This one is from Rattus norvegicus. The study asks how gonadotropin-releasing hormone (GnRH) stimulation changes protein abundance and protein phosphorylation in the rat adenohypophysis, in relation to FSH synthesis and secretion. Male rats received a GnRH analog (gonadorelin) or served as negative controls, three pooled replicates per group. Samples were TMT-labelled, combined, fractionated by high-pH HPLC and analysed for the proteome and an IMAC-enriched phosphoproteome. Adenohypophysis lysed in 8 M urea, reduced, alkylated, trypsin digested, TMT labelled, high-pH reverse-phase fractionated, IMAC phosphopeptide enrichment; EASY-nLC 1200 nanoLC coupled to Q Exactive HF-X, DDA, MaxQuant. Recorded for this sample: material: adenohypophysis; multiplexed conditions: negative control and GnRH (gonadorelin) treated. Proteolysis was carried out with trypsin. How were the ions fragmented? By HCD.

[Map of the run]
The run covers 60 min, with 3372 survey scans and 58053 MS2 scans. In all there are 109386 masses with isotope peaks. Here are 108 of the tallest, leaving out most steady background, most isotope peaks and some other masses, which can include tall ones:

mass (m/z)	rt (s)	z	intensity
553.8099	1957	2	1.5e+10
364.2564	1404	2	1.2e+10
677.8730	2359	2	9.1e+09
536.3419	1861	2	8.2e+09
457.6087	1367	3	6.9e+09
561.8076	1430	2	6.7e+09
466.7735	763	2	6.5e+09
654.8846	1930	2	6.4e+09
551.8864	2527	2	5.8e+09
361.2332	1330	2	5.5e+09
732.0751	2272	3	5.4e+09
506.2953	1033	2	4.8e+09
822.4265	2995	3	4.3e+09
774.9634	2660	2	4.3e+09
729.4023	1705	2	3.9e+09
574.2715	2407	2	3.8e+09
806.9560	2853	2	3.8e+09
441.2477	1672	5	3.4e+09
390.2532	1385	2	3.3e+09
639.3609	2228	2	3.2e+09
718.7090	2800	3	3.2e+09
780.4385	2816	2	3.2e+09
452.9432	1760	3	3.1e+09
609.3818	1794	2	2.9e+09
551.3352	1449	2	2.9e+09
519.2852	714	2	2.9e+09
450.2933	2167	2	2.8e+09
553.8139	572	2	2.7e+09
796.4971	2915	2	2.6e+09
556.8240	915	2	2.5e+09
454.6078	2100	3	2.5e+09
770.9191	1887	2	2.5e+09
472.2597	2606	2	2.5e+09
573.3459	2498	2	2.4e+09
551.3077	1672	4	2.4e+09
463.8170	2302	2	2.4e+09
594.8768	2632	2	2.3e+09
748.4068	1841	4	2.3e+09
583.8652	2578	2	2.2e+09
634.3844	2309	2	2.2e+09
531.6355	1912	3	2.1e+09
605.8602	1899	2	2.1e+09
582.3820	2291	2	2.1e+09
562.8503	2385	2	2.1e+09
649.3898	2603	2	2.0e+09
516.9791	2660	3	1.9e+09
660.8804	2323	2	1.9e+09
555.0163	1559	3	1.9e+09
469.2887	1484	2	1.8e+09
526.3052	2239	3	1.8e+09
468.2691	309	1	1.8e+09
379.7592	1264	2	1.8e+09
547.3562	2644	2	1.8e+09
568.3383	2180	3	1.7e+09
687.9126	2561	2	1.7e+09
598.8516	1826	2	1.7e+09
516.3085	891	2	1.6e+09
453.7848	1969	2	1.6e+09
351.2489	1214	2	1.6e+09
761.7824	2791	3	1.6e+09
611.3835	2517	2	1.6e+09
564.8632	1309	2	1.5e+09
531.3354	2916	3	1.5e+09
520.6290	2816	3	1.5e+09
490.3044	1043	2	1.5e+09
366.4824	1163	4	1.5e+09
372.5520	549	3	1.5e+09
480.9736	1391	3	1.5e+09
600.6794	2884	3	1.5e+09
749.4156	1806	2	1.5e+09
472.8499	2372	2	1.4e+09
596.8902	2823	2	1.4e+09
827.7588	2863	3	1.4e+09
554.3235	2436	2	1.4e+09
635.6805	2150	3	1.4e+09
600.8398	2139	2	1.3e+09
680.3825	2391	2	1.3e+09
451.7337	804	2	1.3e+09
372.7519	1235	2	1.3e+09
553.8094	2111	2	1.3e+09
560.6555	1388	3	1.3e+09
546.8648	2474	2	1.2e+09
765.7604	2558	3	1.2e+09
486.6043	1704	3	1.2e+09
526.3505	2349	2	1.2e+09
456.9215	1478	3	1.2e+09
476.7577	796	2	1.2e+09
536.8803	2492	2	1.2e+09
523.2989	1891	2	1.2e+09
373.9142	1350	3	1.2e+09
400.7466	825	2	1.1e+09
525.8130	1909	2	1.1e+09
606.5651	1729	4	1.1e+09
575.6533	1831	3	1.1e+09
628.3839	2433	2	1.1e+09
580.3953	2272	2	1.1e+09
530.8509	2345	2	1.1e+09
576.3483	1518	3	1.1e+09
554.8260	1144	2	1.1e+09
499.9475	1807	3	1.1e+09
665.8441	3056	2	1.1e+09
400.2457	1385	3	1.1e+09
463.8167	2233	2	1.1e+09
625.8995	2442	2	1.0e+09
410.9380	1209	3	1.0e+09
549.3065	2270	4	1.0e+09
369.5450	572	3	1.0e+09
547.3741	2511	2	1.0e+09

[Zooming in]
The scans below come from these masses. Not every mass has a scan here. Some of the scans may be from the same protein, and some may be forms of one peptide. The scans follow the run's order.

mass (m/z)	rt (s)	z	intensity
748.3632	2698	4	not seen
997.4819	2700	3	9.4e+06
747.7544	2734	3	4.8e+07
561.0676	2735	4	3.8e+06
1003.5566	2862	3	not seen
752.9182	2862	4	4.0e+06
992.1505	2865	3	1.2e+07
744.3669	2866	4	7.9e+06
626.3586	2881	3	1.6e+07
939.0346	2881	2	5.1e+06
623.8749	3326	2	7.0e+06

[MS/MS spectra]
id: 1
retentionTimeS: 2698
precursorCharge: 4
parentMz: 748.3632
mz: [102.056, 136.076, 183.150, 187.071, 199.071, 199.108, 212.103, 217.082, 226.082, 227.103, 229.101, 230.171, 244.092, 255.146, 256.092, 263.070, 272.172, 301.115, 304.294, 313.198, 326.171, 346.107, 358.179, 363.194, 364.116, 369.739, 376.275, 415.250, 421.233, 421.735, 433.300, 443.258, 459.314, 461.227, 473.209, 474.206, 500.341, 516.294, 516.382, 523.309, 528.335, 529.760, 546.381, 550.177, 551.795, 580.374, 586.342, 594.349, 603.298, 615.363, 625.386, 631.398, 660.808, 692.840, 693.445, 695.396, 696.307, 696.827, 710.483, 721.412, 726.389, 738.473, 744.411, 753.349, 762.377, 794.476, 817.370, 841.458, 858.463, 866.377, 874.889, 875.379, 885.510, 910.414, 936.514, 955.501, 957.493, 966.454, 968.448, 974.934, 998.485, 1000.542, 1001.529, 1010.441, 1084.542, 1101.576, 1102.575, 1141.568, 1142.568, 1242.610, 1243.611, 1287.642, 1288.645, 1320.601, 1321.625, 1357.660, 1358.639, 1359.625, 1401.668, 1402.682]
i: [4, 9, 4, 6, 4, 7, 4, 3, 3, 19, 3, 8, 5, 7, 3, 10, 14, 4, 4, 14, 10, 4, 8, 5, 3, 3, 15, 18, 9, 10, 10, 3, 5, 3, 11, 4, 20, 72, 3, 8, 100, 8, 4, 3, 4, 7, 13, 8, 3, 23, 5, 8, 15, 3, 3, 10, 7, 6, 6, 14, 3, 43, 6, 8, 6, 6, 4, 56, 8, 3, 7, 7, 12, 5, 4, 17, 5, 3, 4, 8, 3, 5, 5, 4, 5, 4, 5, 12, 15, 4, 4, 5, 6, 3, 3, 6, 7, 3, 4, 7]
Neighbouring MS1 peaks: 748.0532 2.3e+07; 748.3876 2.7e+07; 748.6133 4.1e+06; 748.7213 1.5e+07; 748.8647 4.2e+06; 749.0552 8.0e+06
Identified fragments: 376.275 = y1, 523.309 = y2, 594.349 = y3, 695.396 = y4, 858.463 = y5, 1357.660 = y10, 363.194 = b5++, 529.760 = b8++, 603.298 = b9++, 1320.601 = b10, 660.808 = b10++, 753.349 = b12++, 817.370 = b13++, 874.889 = b14++, 910.414 = b15++, 974.934 = b16++, 1010.441 = b17++, 459.314 = y2-CH4SO, 631.398 = y4-CH4SO, 866.377 = b14-NH3++, 102.056 = immonium E, 136.076 = immonium Y, 230.171 = intact tag
Putative peptide: [TMT6plex]-GSVHDFADFDANQDAEALYTAM[Oxidation]K[TMT6plex]
Estimated probability: 90%
From: Annexin A6 (Anxa6, P48037)

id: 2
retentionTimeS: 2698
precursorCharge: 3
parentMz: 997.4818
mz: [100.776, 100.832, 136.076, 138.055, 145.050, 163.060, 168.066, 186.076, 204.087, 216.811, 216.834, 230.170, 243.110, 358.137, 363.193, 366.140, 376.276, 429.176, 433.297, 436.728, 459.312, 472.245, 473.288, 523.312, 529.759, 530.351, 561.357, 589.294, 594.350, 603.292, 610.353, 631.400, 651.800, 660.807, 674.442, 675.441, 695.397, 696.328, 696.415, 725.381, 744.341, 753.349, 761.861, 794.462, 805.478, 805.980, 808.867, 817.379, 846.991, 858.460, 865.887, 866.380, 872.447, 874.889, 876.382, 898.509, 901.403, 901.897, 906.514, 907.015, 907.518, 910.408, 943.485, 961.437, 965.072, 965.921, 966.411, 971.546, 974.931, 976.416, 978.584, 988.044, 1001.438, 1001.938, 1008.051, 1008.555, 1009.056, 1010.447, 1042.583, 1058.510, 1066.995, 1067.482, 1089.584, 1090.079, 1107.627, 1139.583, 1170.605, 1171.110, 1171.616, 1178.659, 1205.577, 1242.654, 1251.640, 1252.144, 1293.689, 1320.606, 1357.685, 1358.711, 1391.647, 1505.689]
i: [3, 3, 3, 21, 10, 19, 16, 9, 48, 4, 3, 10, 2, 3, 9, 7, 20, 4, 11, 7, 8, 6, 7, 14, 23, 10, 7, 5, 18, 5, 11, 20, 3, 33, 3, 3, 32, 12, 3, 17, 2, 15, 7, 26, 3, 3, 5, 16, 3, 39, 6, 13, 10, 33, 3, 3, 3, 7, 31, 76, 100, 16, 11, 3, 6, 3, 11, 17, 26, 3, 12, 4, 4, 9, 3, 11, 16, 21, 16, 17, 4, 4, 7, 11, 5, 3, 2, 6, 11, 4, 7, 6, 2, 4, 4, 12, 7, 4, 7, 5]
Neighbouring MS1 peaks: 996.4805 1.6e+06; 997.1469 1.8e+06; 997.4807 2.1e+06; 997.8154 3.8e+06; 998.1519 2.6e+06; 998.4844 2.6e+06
Same neutral mass as scan 1, at another charge and at about the same time. Recurring here: that scan's b16++, b17++, y1, y2, y3, y4, y5 and y10.
Identified fragments: 376.276 = y1, 523.312 = y2, 594.350 = y3, 695.397 = y4, 858.460 = y5, 971.546 = y6, 1042.583 = y7, 1171.616 = y8, 1242.654 = y9, 1357.685 = y10, 473.288 = b3, 610.353 = b4, 725.381 = b5, 363.193 = b5++, 872.447 = b6, 436.728 = b6++, 943.485 = b7, 472.245 = b7++, 1058.510 = b8, 529.759 = b8++, 1205.577 = b9, 603.292 = b9++, 1320.606 = b10, 660.807 = b10++, 1391.647 = b11, 696.328 = b11++, 1505.689 = b12, 753.349 = b12++, 817.379 = b13++, 874.889 = b14++, 910.408 = b15++, 974.931 = b16++, 1010.447 = b17++, 1066.995 = b18++, 459.312 = y2-CH4SO, 530.351 = y3-CH4SO, 631.400 = y4-CH4SO, 794.462 = y5-CH4SO, 978.584 = y7-CH4SO, 1107.627 = y8-CH4SO, 1178.659 = y9-CH4SO, 1293.689 = y10-CH4SO, 651.800 = b10-H2O++, 744.341 = b12-H2O++, 808.867 = b13-NH3++, 865.887 = b14-H2O++, 866.380 = b14-NH3++, 901.403 = b15-H2O++, 901.897 = b15-NH3++, 965.921 = b16-H2O++, 966.411 = b16-NH3++, 1001.438 = b17-H2O++, 1001.938 = b17-NH3++, 243.110 = internal NQ, 358.137 = internal NQD, 429.176 = internal DANQ, 136.076 = immonium Y, 230.170 = intact tag
Putative peptide: [TMT6plex]-GSVHDFADFDANQDAEALYTAM[Oxidation]K[TMT6plex]
Estimated probability: 99%
From: Annexin A6 (Anxa6, P48037)

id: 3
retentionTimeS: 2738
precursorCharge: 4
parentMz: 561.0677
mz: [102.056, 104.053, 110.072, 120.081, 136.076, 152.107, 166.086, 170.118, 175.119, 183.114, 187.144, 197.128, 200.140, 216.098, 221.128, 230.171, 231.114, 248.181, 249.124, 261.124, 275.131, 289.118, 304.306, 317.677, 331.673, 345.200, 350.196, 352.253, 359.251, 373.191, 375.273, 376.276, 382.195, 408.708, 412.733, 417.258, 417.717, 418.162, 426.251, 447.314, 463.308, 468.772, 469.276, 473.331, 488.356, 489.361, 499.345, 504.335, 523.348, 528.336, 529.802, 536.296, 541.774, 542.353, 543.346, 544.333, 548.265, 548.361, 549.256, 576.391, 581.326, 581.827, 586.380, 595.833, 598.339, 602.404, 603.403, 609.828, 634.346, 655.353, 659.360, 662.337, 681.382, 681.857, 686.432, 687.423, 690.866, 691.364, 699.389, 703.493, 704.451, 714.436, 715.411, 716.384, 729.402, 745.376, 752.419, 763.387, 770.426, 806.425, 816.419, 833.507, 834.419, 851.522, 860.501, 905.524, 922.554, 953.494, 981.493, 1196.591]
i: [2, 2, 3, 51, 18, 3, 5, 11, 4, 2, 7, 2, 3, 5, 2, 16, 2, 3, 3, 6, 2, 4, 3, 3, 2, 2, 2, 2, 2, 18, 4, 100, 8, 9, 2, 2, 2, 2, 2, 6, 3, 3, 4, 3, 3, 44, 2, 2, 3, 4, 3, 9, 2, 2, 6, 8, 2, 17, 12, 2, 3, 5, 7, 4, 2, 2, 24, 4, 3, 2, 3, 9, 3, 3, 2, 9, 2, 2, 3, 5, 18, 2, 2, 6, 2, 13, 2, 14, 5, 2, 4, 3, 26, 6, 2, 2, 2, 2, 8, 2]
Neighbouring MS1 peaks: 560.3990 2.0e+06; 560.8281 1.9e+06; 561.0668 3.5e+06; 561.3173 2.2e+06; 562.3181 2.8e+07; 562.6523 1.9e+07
Identified fragments: 376.276 = y1, 447.314 = y2, 548.361 = y3, 681.382 = b5, 426.251 = b7++, 536.296 = b9++, 609.828 = b10++, 659.360 = b11++, 716.384 = b12++, 359.251 = y1-NH3, 110.072 = immonium H, 120.081 = immonium F, 136.076 = immonium Y, 230.171 = intact tag
Putative peptide: [TMT6plex]-VAGHSLGYGFVNYVTAK[TMT6plex]
Estimated probability: 99%
From: ELAV-like protein 1 (Elavl1, B5DF91)

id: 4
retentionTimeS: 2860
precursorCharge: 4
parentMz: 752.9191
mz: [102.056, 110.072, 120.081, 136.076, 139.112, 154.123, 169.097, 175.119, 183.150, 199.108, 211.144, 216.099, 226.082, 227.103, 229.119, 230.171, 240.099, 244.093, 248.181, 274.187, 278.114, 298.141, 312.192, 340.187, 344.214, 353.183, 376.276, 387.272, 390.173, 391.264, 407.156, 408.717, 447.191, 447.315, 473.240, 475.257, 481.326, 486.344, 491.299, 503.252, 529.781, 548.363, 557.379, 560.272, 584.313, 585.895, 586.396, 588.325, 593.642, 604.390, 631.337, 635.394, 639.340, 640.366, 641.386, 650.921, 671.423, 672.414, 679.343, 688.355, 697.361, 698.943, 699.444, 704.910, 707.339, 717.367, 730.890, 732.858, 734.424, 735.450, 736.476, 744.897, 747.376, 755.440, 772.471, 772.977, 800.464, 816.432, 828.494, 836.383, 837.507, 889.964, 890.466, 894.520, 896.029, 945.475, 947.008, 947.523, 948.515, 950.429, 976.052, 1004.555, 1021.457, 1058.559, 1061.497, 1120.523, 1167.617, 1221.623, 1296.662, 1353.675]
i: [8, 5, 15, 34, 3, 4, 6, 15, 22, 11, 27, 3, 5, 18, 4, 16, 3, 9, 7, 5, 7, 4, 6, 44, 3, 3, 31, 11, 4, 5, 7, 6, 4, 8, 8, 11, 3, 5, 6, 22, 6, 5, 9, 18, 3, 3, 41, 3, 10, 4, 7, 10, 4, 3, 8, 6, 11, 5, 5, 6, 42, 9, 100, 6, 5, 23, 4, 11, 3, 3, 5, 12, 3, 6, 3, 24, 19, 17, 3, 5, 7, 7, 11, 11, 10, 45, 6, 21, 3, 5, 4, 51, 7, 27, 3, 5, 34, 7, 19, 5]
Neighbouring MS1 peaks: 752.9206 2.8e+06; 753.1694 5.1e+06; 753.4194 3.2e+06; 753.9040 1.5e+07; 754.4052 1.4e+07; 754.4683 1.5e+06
Identified fragments: 376.276 = y1, 491.299 = y2, 604.390 = y3, 481.326 = y4++, 586.396 = y6++, 391.264 = y6+++, 650.921 = y7++, 699.444 = y8++, 772.977 = y9++, 837.507 = y10++, 894.520 = y11++, 976.052 = y12++, 588.325 = b3, 717.367 = b4, 816.432 = b5, 945.475 = b6, 1058.559 = b7, 1221.623 = b8, 828.494 = y10-H2O++, 340.187 = internal EPI, 407.156 = internal YNE, 102.056 = immonium E, 120.081 = immonium F, 136.076 = immonium Y, 230.171 = intact tag
Putative peptide: [TMT6plex]-QETEVELYNEFPEPIK[TMT6plex]LDK[TMT6plex]
Estimated probability: 99%
From: Ras-related protein Rab-7a (Rab7a, P09527)

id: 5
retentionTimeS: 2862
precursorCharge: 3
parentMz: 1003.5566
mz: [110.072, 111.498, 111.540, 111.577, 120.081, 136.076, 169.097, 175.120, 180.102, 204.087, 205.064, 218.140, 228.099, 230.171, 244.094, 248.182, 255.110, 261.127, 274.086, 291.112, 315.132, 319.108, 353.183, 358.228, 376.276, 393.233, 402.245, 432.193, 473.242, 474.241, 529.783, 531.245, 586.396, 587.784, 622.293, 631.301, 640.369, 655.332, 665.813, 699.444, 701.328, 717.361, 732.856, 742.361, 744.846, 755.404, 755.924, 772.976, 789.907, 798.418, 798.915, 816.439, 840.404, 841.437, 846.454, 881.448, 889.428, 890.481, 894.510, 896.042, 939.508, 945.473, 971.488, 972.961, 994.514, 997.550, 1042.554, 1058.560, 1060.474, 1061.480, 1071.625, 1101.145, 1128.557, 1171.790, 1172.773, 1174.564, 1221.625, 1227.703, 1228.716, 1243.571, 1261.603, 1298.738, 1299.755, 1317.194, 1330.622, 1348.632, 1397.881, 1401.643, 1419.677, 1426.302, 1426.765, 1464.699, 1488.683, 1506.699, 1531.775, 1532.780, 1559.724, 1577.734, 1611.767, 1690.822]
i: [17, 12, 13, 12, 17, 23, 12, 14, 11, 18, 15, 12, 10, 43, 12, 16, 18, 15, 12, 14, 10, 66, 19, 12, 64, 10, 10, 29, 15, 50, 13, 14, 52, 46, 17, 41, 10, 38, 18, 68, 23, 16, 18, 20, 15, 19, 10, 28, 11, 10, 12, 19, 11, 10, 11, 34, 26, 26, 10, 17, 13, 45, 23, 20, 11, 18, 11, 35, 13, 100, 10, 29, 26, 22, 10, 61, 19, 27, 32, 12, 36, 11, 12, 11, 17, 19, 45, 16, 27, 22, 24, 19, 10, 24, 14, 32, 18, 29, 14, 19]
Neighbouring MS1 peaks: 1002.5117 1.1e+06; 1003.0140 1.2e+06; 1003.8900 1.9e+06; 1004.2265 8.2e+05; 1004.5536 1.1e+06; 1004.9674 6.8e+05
Same neutral mass as scan 4, at another charge and at about the same time. Shared peaks include scan 4's b6, b7, b8, y1, y6++, y8++, y9++ and y11++.
Identified fragments: 376.276 = y1, 1171.790 = y6, 586.396 = y6++, 1397.881 = y8, 699.444 = y8++, 772.976 = y9++, 894.510 = y11++, 358.228 = b1, 717.361 = b4, 816.439 = b5, 945.473 = b6, 1058.560 = b7, 1221.625 = b8, 1464.699 = b10, 1611.767 = b11, 1317.194 = b18++, 798.418 = b5-H2O, 1690.822 = b12-H2O, 997.550 = precursor-H2O+++, 120.081 = immonium F, 136.076 = immonium Y, 230.171 = intact tag
Putative peptide: [TMT6plex]-QETEVELYNEFPEPIK[TMT6plex]LDK[TMT6plex]
Estimated probability: 99%
From: Ras-related protein Rab-7a (Rab7a, P09527)

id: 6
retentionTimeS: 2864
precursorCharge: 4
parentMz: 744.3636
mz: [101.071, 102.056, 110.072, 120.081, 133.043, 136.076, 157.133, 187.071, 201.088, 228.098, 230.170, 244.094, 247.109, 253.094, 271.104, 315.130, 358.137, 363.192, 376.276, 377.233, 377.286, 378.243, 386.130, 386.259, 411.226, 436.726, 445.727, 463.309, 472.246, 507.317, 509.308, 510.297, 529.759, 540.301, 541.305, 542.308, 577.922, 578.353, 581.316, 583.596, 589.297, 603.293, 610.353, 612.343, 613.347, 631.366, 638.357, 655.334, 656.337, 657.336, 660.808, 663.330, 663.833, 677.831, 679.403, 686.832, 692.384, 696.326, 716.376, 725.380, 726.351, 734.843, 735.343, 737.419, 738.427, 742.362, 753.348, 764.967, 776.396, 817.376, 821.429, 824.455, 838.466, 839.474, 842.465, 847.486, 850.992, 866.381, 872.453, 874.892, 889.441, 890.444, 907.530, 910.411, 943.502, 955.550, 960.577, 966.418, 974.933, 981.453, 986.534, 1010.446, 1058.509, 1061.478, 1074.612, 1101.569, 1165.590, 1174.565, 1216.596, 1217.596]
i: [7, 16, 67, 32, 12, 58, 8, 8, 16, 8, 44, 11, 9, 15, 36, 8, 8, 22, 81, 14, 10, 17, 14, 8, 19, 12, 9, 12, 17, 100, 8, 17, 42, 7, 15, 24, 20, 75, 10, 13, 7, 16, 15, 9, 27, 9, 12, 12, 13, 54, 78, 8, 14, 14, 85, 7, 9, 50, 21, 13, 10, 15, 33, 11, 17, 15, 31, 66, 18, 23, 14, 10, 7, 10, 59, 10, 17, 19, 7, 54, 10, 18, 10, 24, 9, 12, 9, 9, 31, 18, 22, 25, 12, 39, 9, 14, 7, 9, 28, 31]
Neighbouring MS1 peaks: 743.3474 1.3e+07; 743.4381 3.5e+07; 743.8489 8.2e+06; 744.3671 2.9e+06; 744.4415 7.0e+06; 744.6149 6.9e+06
Relative to scan 2, this peptide measures about 16.00 Da lighter. Recurring here: scan 2's b11++, b12++, b13++, b14++, b15++, b16++, b17++ and y1. Shifted by that mass: scan 2's y2 to 507.317, y3 to 578.353, y4 to 679.403, y5 to 842.465, y6 to 955.550.
Identified fragments: 376.276 = y1, 507.317 = y2, 578.353 = y3, 679.403 = y4, 842.465 = y5, 955.550 = y6, 610.353 = b4, 725.380 = b5, 363.192 = b5++, 872.453 = b6, 436.726 = b6++, 472.246 = b7++, 1058.509 = b8, 529.759 = b8++, 603.293 = b9++, 660.808 = b10++, 696.326 = b11++, 753.348 = b12++, 817.376 = b13++, 874.892 = b14++, 910.411 = b15++, 974.933 = b16++, 1010.446 = b17++, 824.455 = y5-H2O, 866.381 = b14-NH3++, 966.418 = b16-NH3++, 187.071 = internal AD, 201.088 = internal AE, 244.094 = internal QD, 253.094 = internal HD, 315.130 = internal QDA, 358.137 = internal NQD, 101.071 = immonium Q, 102.056 = immonium E, 110.072 = immonium H, 120.081 = immonium F, 136.076 = immonium Y, 230.170 = intact tag
Putative peptide: [TMT6plex]-GSVHDFADFDANQDAEALYTAMK[TMT6plex]
Estimated probability: 99%
From: Annexin A6 (Anxa6, P48037)

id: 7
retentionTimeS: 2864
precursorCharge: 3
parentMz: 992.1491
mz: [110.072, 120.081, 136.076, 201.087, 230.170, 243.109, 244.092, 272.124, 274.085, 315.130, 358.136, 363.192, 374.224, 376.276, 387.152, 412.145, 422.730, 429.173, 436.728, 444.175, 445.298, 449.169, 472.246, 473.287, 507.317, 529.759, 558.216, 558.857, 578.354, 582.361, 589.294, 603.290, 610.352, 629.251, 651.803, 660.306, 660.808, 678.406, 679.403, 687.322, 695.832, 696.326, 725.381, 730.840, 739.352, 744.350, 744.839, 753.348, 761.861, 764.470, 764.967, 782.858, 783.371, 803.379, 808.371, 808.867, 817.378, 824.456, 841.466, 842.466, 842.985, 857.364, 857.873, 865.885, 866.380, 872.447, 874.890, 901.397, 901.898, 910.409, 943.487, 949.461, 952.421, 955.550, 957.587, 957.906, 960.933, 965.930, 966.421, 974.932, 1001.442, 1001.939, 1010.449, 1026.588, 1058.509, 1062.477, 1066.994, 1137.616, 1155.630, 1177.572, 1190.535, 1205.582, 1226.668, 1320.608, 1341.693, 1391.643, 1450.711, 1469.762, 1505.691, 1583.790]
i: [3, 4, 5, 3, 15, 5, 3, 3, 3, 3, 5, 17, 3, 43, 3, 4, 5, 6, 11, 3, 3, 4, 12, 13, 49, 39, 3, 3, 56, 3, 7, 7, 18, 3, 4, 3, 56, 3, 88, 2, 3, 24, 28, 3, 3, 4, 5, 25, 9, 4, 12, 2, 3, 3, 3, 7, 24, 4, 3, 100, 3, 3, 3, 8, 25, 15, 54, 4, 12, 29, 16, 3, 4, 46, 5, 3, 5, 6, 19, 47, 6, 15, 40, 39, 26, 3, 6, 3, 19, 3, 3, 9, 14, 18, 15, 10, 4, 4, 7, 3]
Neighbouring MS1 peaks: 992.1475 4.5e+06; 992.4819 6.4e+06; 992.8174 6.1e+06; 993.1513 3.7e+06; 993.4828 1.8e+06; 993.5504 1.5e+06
The same neutral mass as scan 6, at another charge and at about the same time. The peaks in common include scan 6's b16++, b17++, y1, y2, y3, y4, y5 and y6.
Identified fragments: 376.276 = y1, 507.317 = y2, 578.354 = y3, 679.403 = y4, 842.466 = y5, 955.550 = y6, 1026.588 = y7, 1155.630 = y8, 1226.668 = y9, 1341.693 = y10, 1469.762 = y11, 1583.790 = y12, 374.224 = b2, 610.352 = b4, 725.381 = b5, 363.192 = b5++, 872.447 = b6, 436.728 = b6++, 943.487 = b7, 472.246 = b7++, 1058.509 = b8, 529.759 = b8++, 1205.582 = b9, 603.290 = b9++, 1320.608 = b10, 660.808 = b10++, 1391.643 = b11, 696.326 = b11++, 1505.691 = b12, 753.348 = b12++, 817.378 = b13++, 874.890 = b14++, 910.409 = b15++, 974.932 = b16++, 1010.449 = b17++, 1066.994 = b18++, 824.456 = y5-H2O, 1137.616 = y8-H2O, 651.803 = b10-H2O++, 687.322 = b11-H2O++, 744.350 = b12-H2O++, 744.839 = b12-NH3++, 808.371 = b13-H2O++, 808.867 = b13-NH3++, 865.885 = b14-H2O++, 866.380 = b14-NH3++, 901.397 = b15-H2O++, 901.898 = b15-NH3++, 965.930 = b16-H2O++, 966.421 = b16-NH3++, 1001.442 = b17-H2O++, 1001.939 = b17-NH3++, 1190.535 = b20-NH3++, 445.298 = a3, 582.361 = a4, 201.087 = internal AE, 243.109 = internal NQ, 244.092 = internal QD, 272.124 = internal AEA, 315.130 = internal QDA, 358.136 = internal NQD, 387.152 = internal DAEA, 429.173 = internal DANQ, 444.175 = internal QDAE, 449.169 = internal DFAD, 110.072 = immonium H, 120.081 = immonium F, 136.076 = immonium Y, 230.170 = intact tag
Putative peptide: [TMT6plex]-GSVHDFADFDANQDAEALYTAMK[TMT6plex]
Estimated probability: 99%
From: Annexin A6 (Anxa6, P48037)

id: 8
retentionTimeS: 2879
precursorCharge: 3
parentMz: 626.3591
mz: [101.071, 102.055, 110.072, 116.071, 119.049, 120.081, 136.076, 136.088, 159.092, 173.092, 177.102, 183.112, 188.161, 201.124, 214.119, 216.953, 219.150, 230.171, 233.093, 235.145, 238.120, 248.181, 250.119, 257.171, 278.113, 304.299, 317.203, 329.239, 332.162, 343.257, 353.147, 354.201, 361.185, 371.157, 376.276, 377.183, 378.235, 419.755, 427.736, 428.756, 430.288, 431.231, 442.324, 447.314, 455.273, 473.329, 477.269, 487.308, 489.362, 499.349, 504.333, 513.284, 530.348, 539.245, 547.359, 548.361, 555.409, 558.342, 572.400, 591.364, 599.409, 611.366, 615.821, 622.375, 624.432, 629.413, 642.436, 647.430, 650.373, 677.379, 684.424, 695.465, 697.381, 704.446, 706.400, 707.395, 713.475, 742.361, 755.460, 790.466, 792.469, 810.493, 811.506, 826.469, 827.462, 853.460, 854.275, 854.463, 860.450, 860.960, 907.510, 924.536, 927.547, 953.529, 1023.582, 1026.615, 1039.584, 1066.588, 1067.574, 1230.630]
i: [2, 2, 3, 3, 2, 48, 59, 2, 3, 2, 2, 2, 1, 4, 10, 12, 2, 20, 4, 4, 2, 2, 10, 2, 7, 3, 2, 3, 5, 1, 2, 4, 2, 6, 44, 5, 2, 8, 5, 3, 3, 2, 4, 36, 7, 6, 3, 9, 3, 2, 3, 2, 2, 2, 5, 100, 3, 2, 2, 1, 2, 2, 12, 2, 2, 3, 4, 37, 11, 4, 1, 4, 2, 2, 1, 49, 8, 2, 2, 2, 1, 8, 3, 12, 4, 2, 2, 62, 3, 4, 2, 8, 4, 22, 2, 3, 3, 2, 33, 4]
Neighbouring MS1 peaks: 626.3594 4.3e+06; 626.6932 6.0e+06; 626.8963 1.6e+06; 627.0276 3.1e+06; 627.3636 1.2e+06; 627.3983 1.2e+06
Against scan 3, this peptide measures about 364.19 Da lighter. Shared peaks include that scan's y1, y2 and y3. Shifted by that mass: scan 3's b5 to 317.203 (b1 here).
Identified fragments: 376.276 = y1, 447.314 = y2, 548.361 = y3, 647.430 = y4, 810.493 = y5, 924.536 = y6, 317.203 = b1, 430.288 = b2, 487.308 = b3, 650.373 = b4, 707.395 = b5, 854.463 = b6, 953.529 = b7, 1067.574 = b8, 1230.630 = b9, 530.348 = y3-H2O, 907.510 = y6-NH3, 622.375 = a4, 826.469 = a6, 1039.584 = a8, 173.092 = internal TA, 183.112 = internal VT-H2O, 201.124 = internal VT, 214.119 = internal VN, 250.119 = internal NY-CO, 278.113 = internal NY, 361.185 = internal FVN, 377.183 = internal VNY, 120.081 = immonium F, 136.076 = immonium Y, 230.171 = intact tag
Putative peptide: [TMT6plex]-SLGYGFVNYVTAK[TMT6plex]
Estimated probability: 99%
From: ELAV-like protein 1 (Elavl1, B5DF91)

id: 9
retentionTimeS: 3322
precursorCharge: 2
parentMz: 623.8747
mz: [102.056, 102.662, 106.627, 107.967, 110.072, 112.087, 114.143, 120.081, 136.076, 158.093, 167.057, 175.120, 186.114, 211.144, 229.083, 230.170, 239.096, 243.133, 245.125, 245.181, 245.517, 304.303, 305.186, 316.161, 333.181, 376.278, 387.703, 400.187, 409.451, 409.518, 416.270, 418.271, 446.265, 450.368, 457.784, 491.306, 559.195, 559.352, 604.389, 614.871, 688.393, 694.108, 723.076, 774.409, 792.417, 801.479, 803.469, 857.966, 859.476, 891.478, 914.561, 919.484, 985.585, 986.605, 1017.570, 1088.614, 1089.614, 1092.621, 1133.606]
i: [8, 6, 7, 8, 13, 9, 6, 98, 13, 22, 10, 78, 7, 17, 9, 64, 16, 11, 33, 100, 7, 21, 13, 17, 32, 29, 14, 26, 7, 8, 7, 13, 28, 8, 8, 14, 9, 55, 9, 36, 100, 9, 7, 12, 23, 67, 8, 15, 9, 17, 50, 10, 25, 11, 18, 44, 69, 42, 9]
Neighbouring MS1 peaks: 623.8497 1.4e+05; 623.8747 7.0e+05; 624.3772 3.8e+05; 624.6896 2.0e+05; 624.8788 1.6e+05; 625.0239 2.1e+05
Identified fragments: 175.120 = y1, 457.784 = y8++, 333.181 = b1, 446.265 = b2, 559.352 = b3, 688.393 = b4, 801.479 = b5, 914.561 = b6, 158.093 = y1-NH3, 245.125 = y2-NH3, 316.161 = y3-NH3, 305.186 = a1, 418.271 = a2, 614.871 = precursor-H2O++, 102.056 = immonium E, 112.087 = immonium R-NH3, 230.170 = intact tag
Putative peptide: [TMT6plex]-CLIEILASR
Estimated probability: 99%
From: Annexin A6 (Anxa6, P48037) (or a close relative)

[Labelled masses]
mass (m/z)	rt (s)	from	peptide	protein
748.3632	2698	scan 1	[TMT6plex]-GSVHDFADFDANQDAEALYTAM[Oxidation]K[TMT6plex]	Anxa6
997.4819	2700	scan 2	[TMT6plex]-GSVHDFADFDANQDAEALYTAM[Oxidation]K[TMT6plex]	Anxa6
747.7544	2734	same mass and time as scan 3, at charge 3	[TMT6plex]-VAGHSLGYGFVNYVTAK[TMT6plex]	Elavl1
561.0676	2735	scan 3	[TMT6plex]-VAGHSLGYGFVNYVTAK[TMT6plex]	Elavl1
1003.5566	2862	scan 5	[TMT6plex]-QETEVELYNEFPEPIK[TMT6plex]LDK[TMT6plex]	Rab7a
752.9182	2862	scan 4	[TMT6plex]-QETEVELYNEFPEPIK[TMT6plex]LDK[TMT6plex]	Rab7a
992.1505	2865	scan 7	[TMT6plex]-GSVHDFADFDANQDAEALYTAMK[TMT6plex]	Anxa6
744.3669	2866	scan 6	[TMT6plex]-GSVHDFADFDANQDAEALYTAMK[TMT6plex]	Anxa6
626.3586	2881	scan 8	[TMT6plex]-SLGYGFVNYVTAK[TMT6plex]	Elavl1
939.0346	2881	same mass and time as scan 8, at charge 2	[TMT6plex]-SLGYGFVNYVTAK[TMT6plex]	Elavl1
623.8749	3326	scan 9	[TMT6plex]-CLIEILASR	Anxa6 (or a close relative)

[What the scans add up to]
- Scans 1, 2, 6, 7 and 9: 2 peptides of Annexin A6 (Anxa6, P48037). These scans cover residues 12-34 and 114-122 of its 673 residues. 1 of the peptides could also come from a close relative.
- Scans 3 and 8: 2 peptides of ELAV-like protein 1 (Elavl1, B5DF91). These scans cover residues 56-72 of its 326 residues.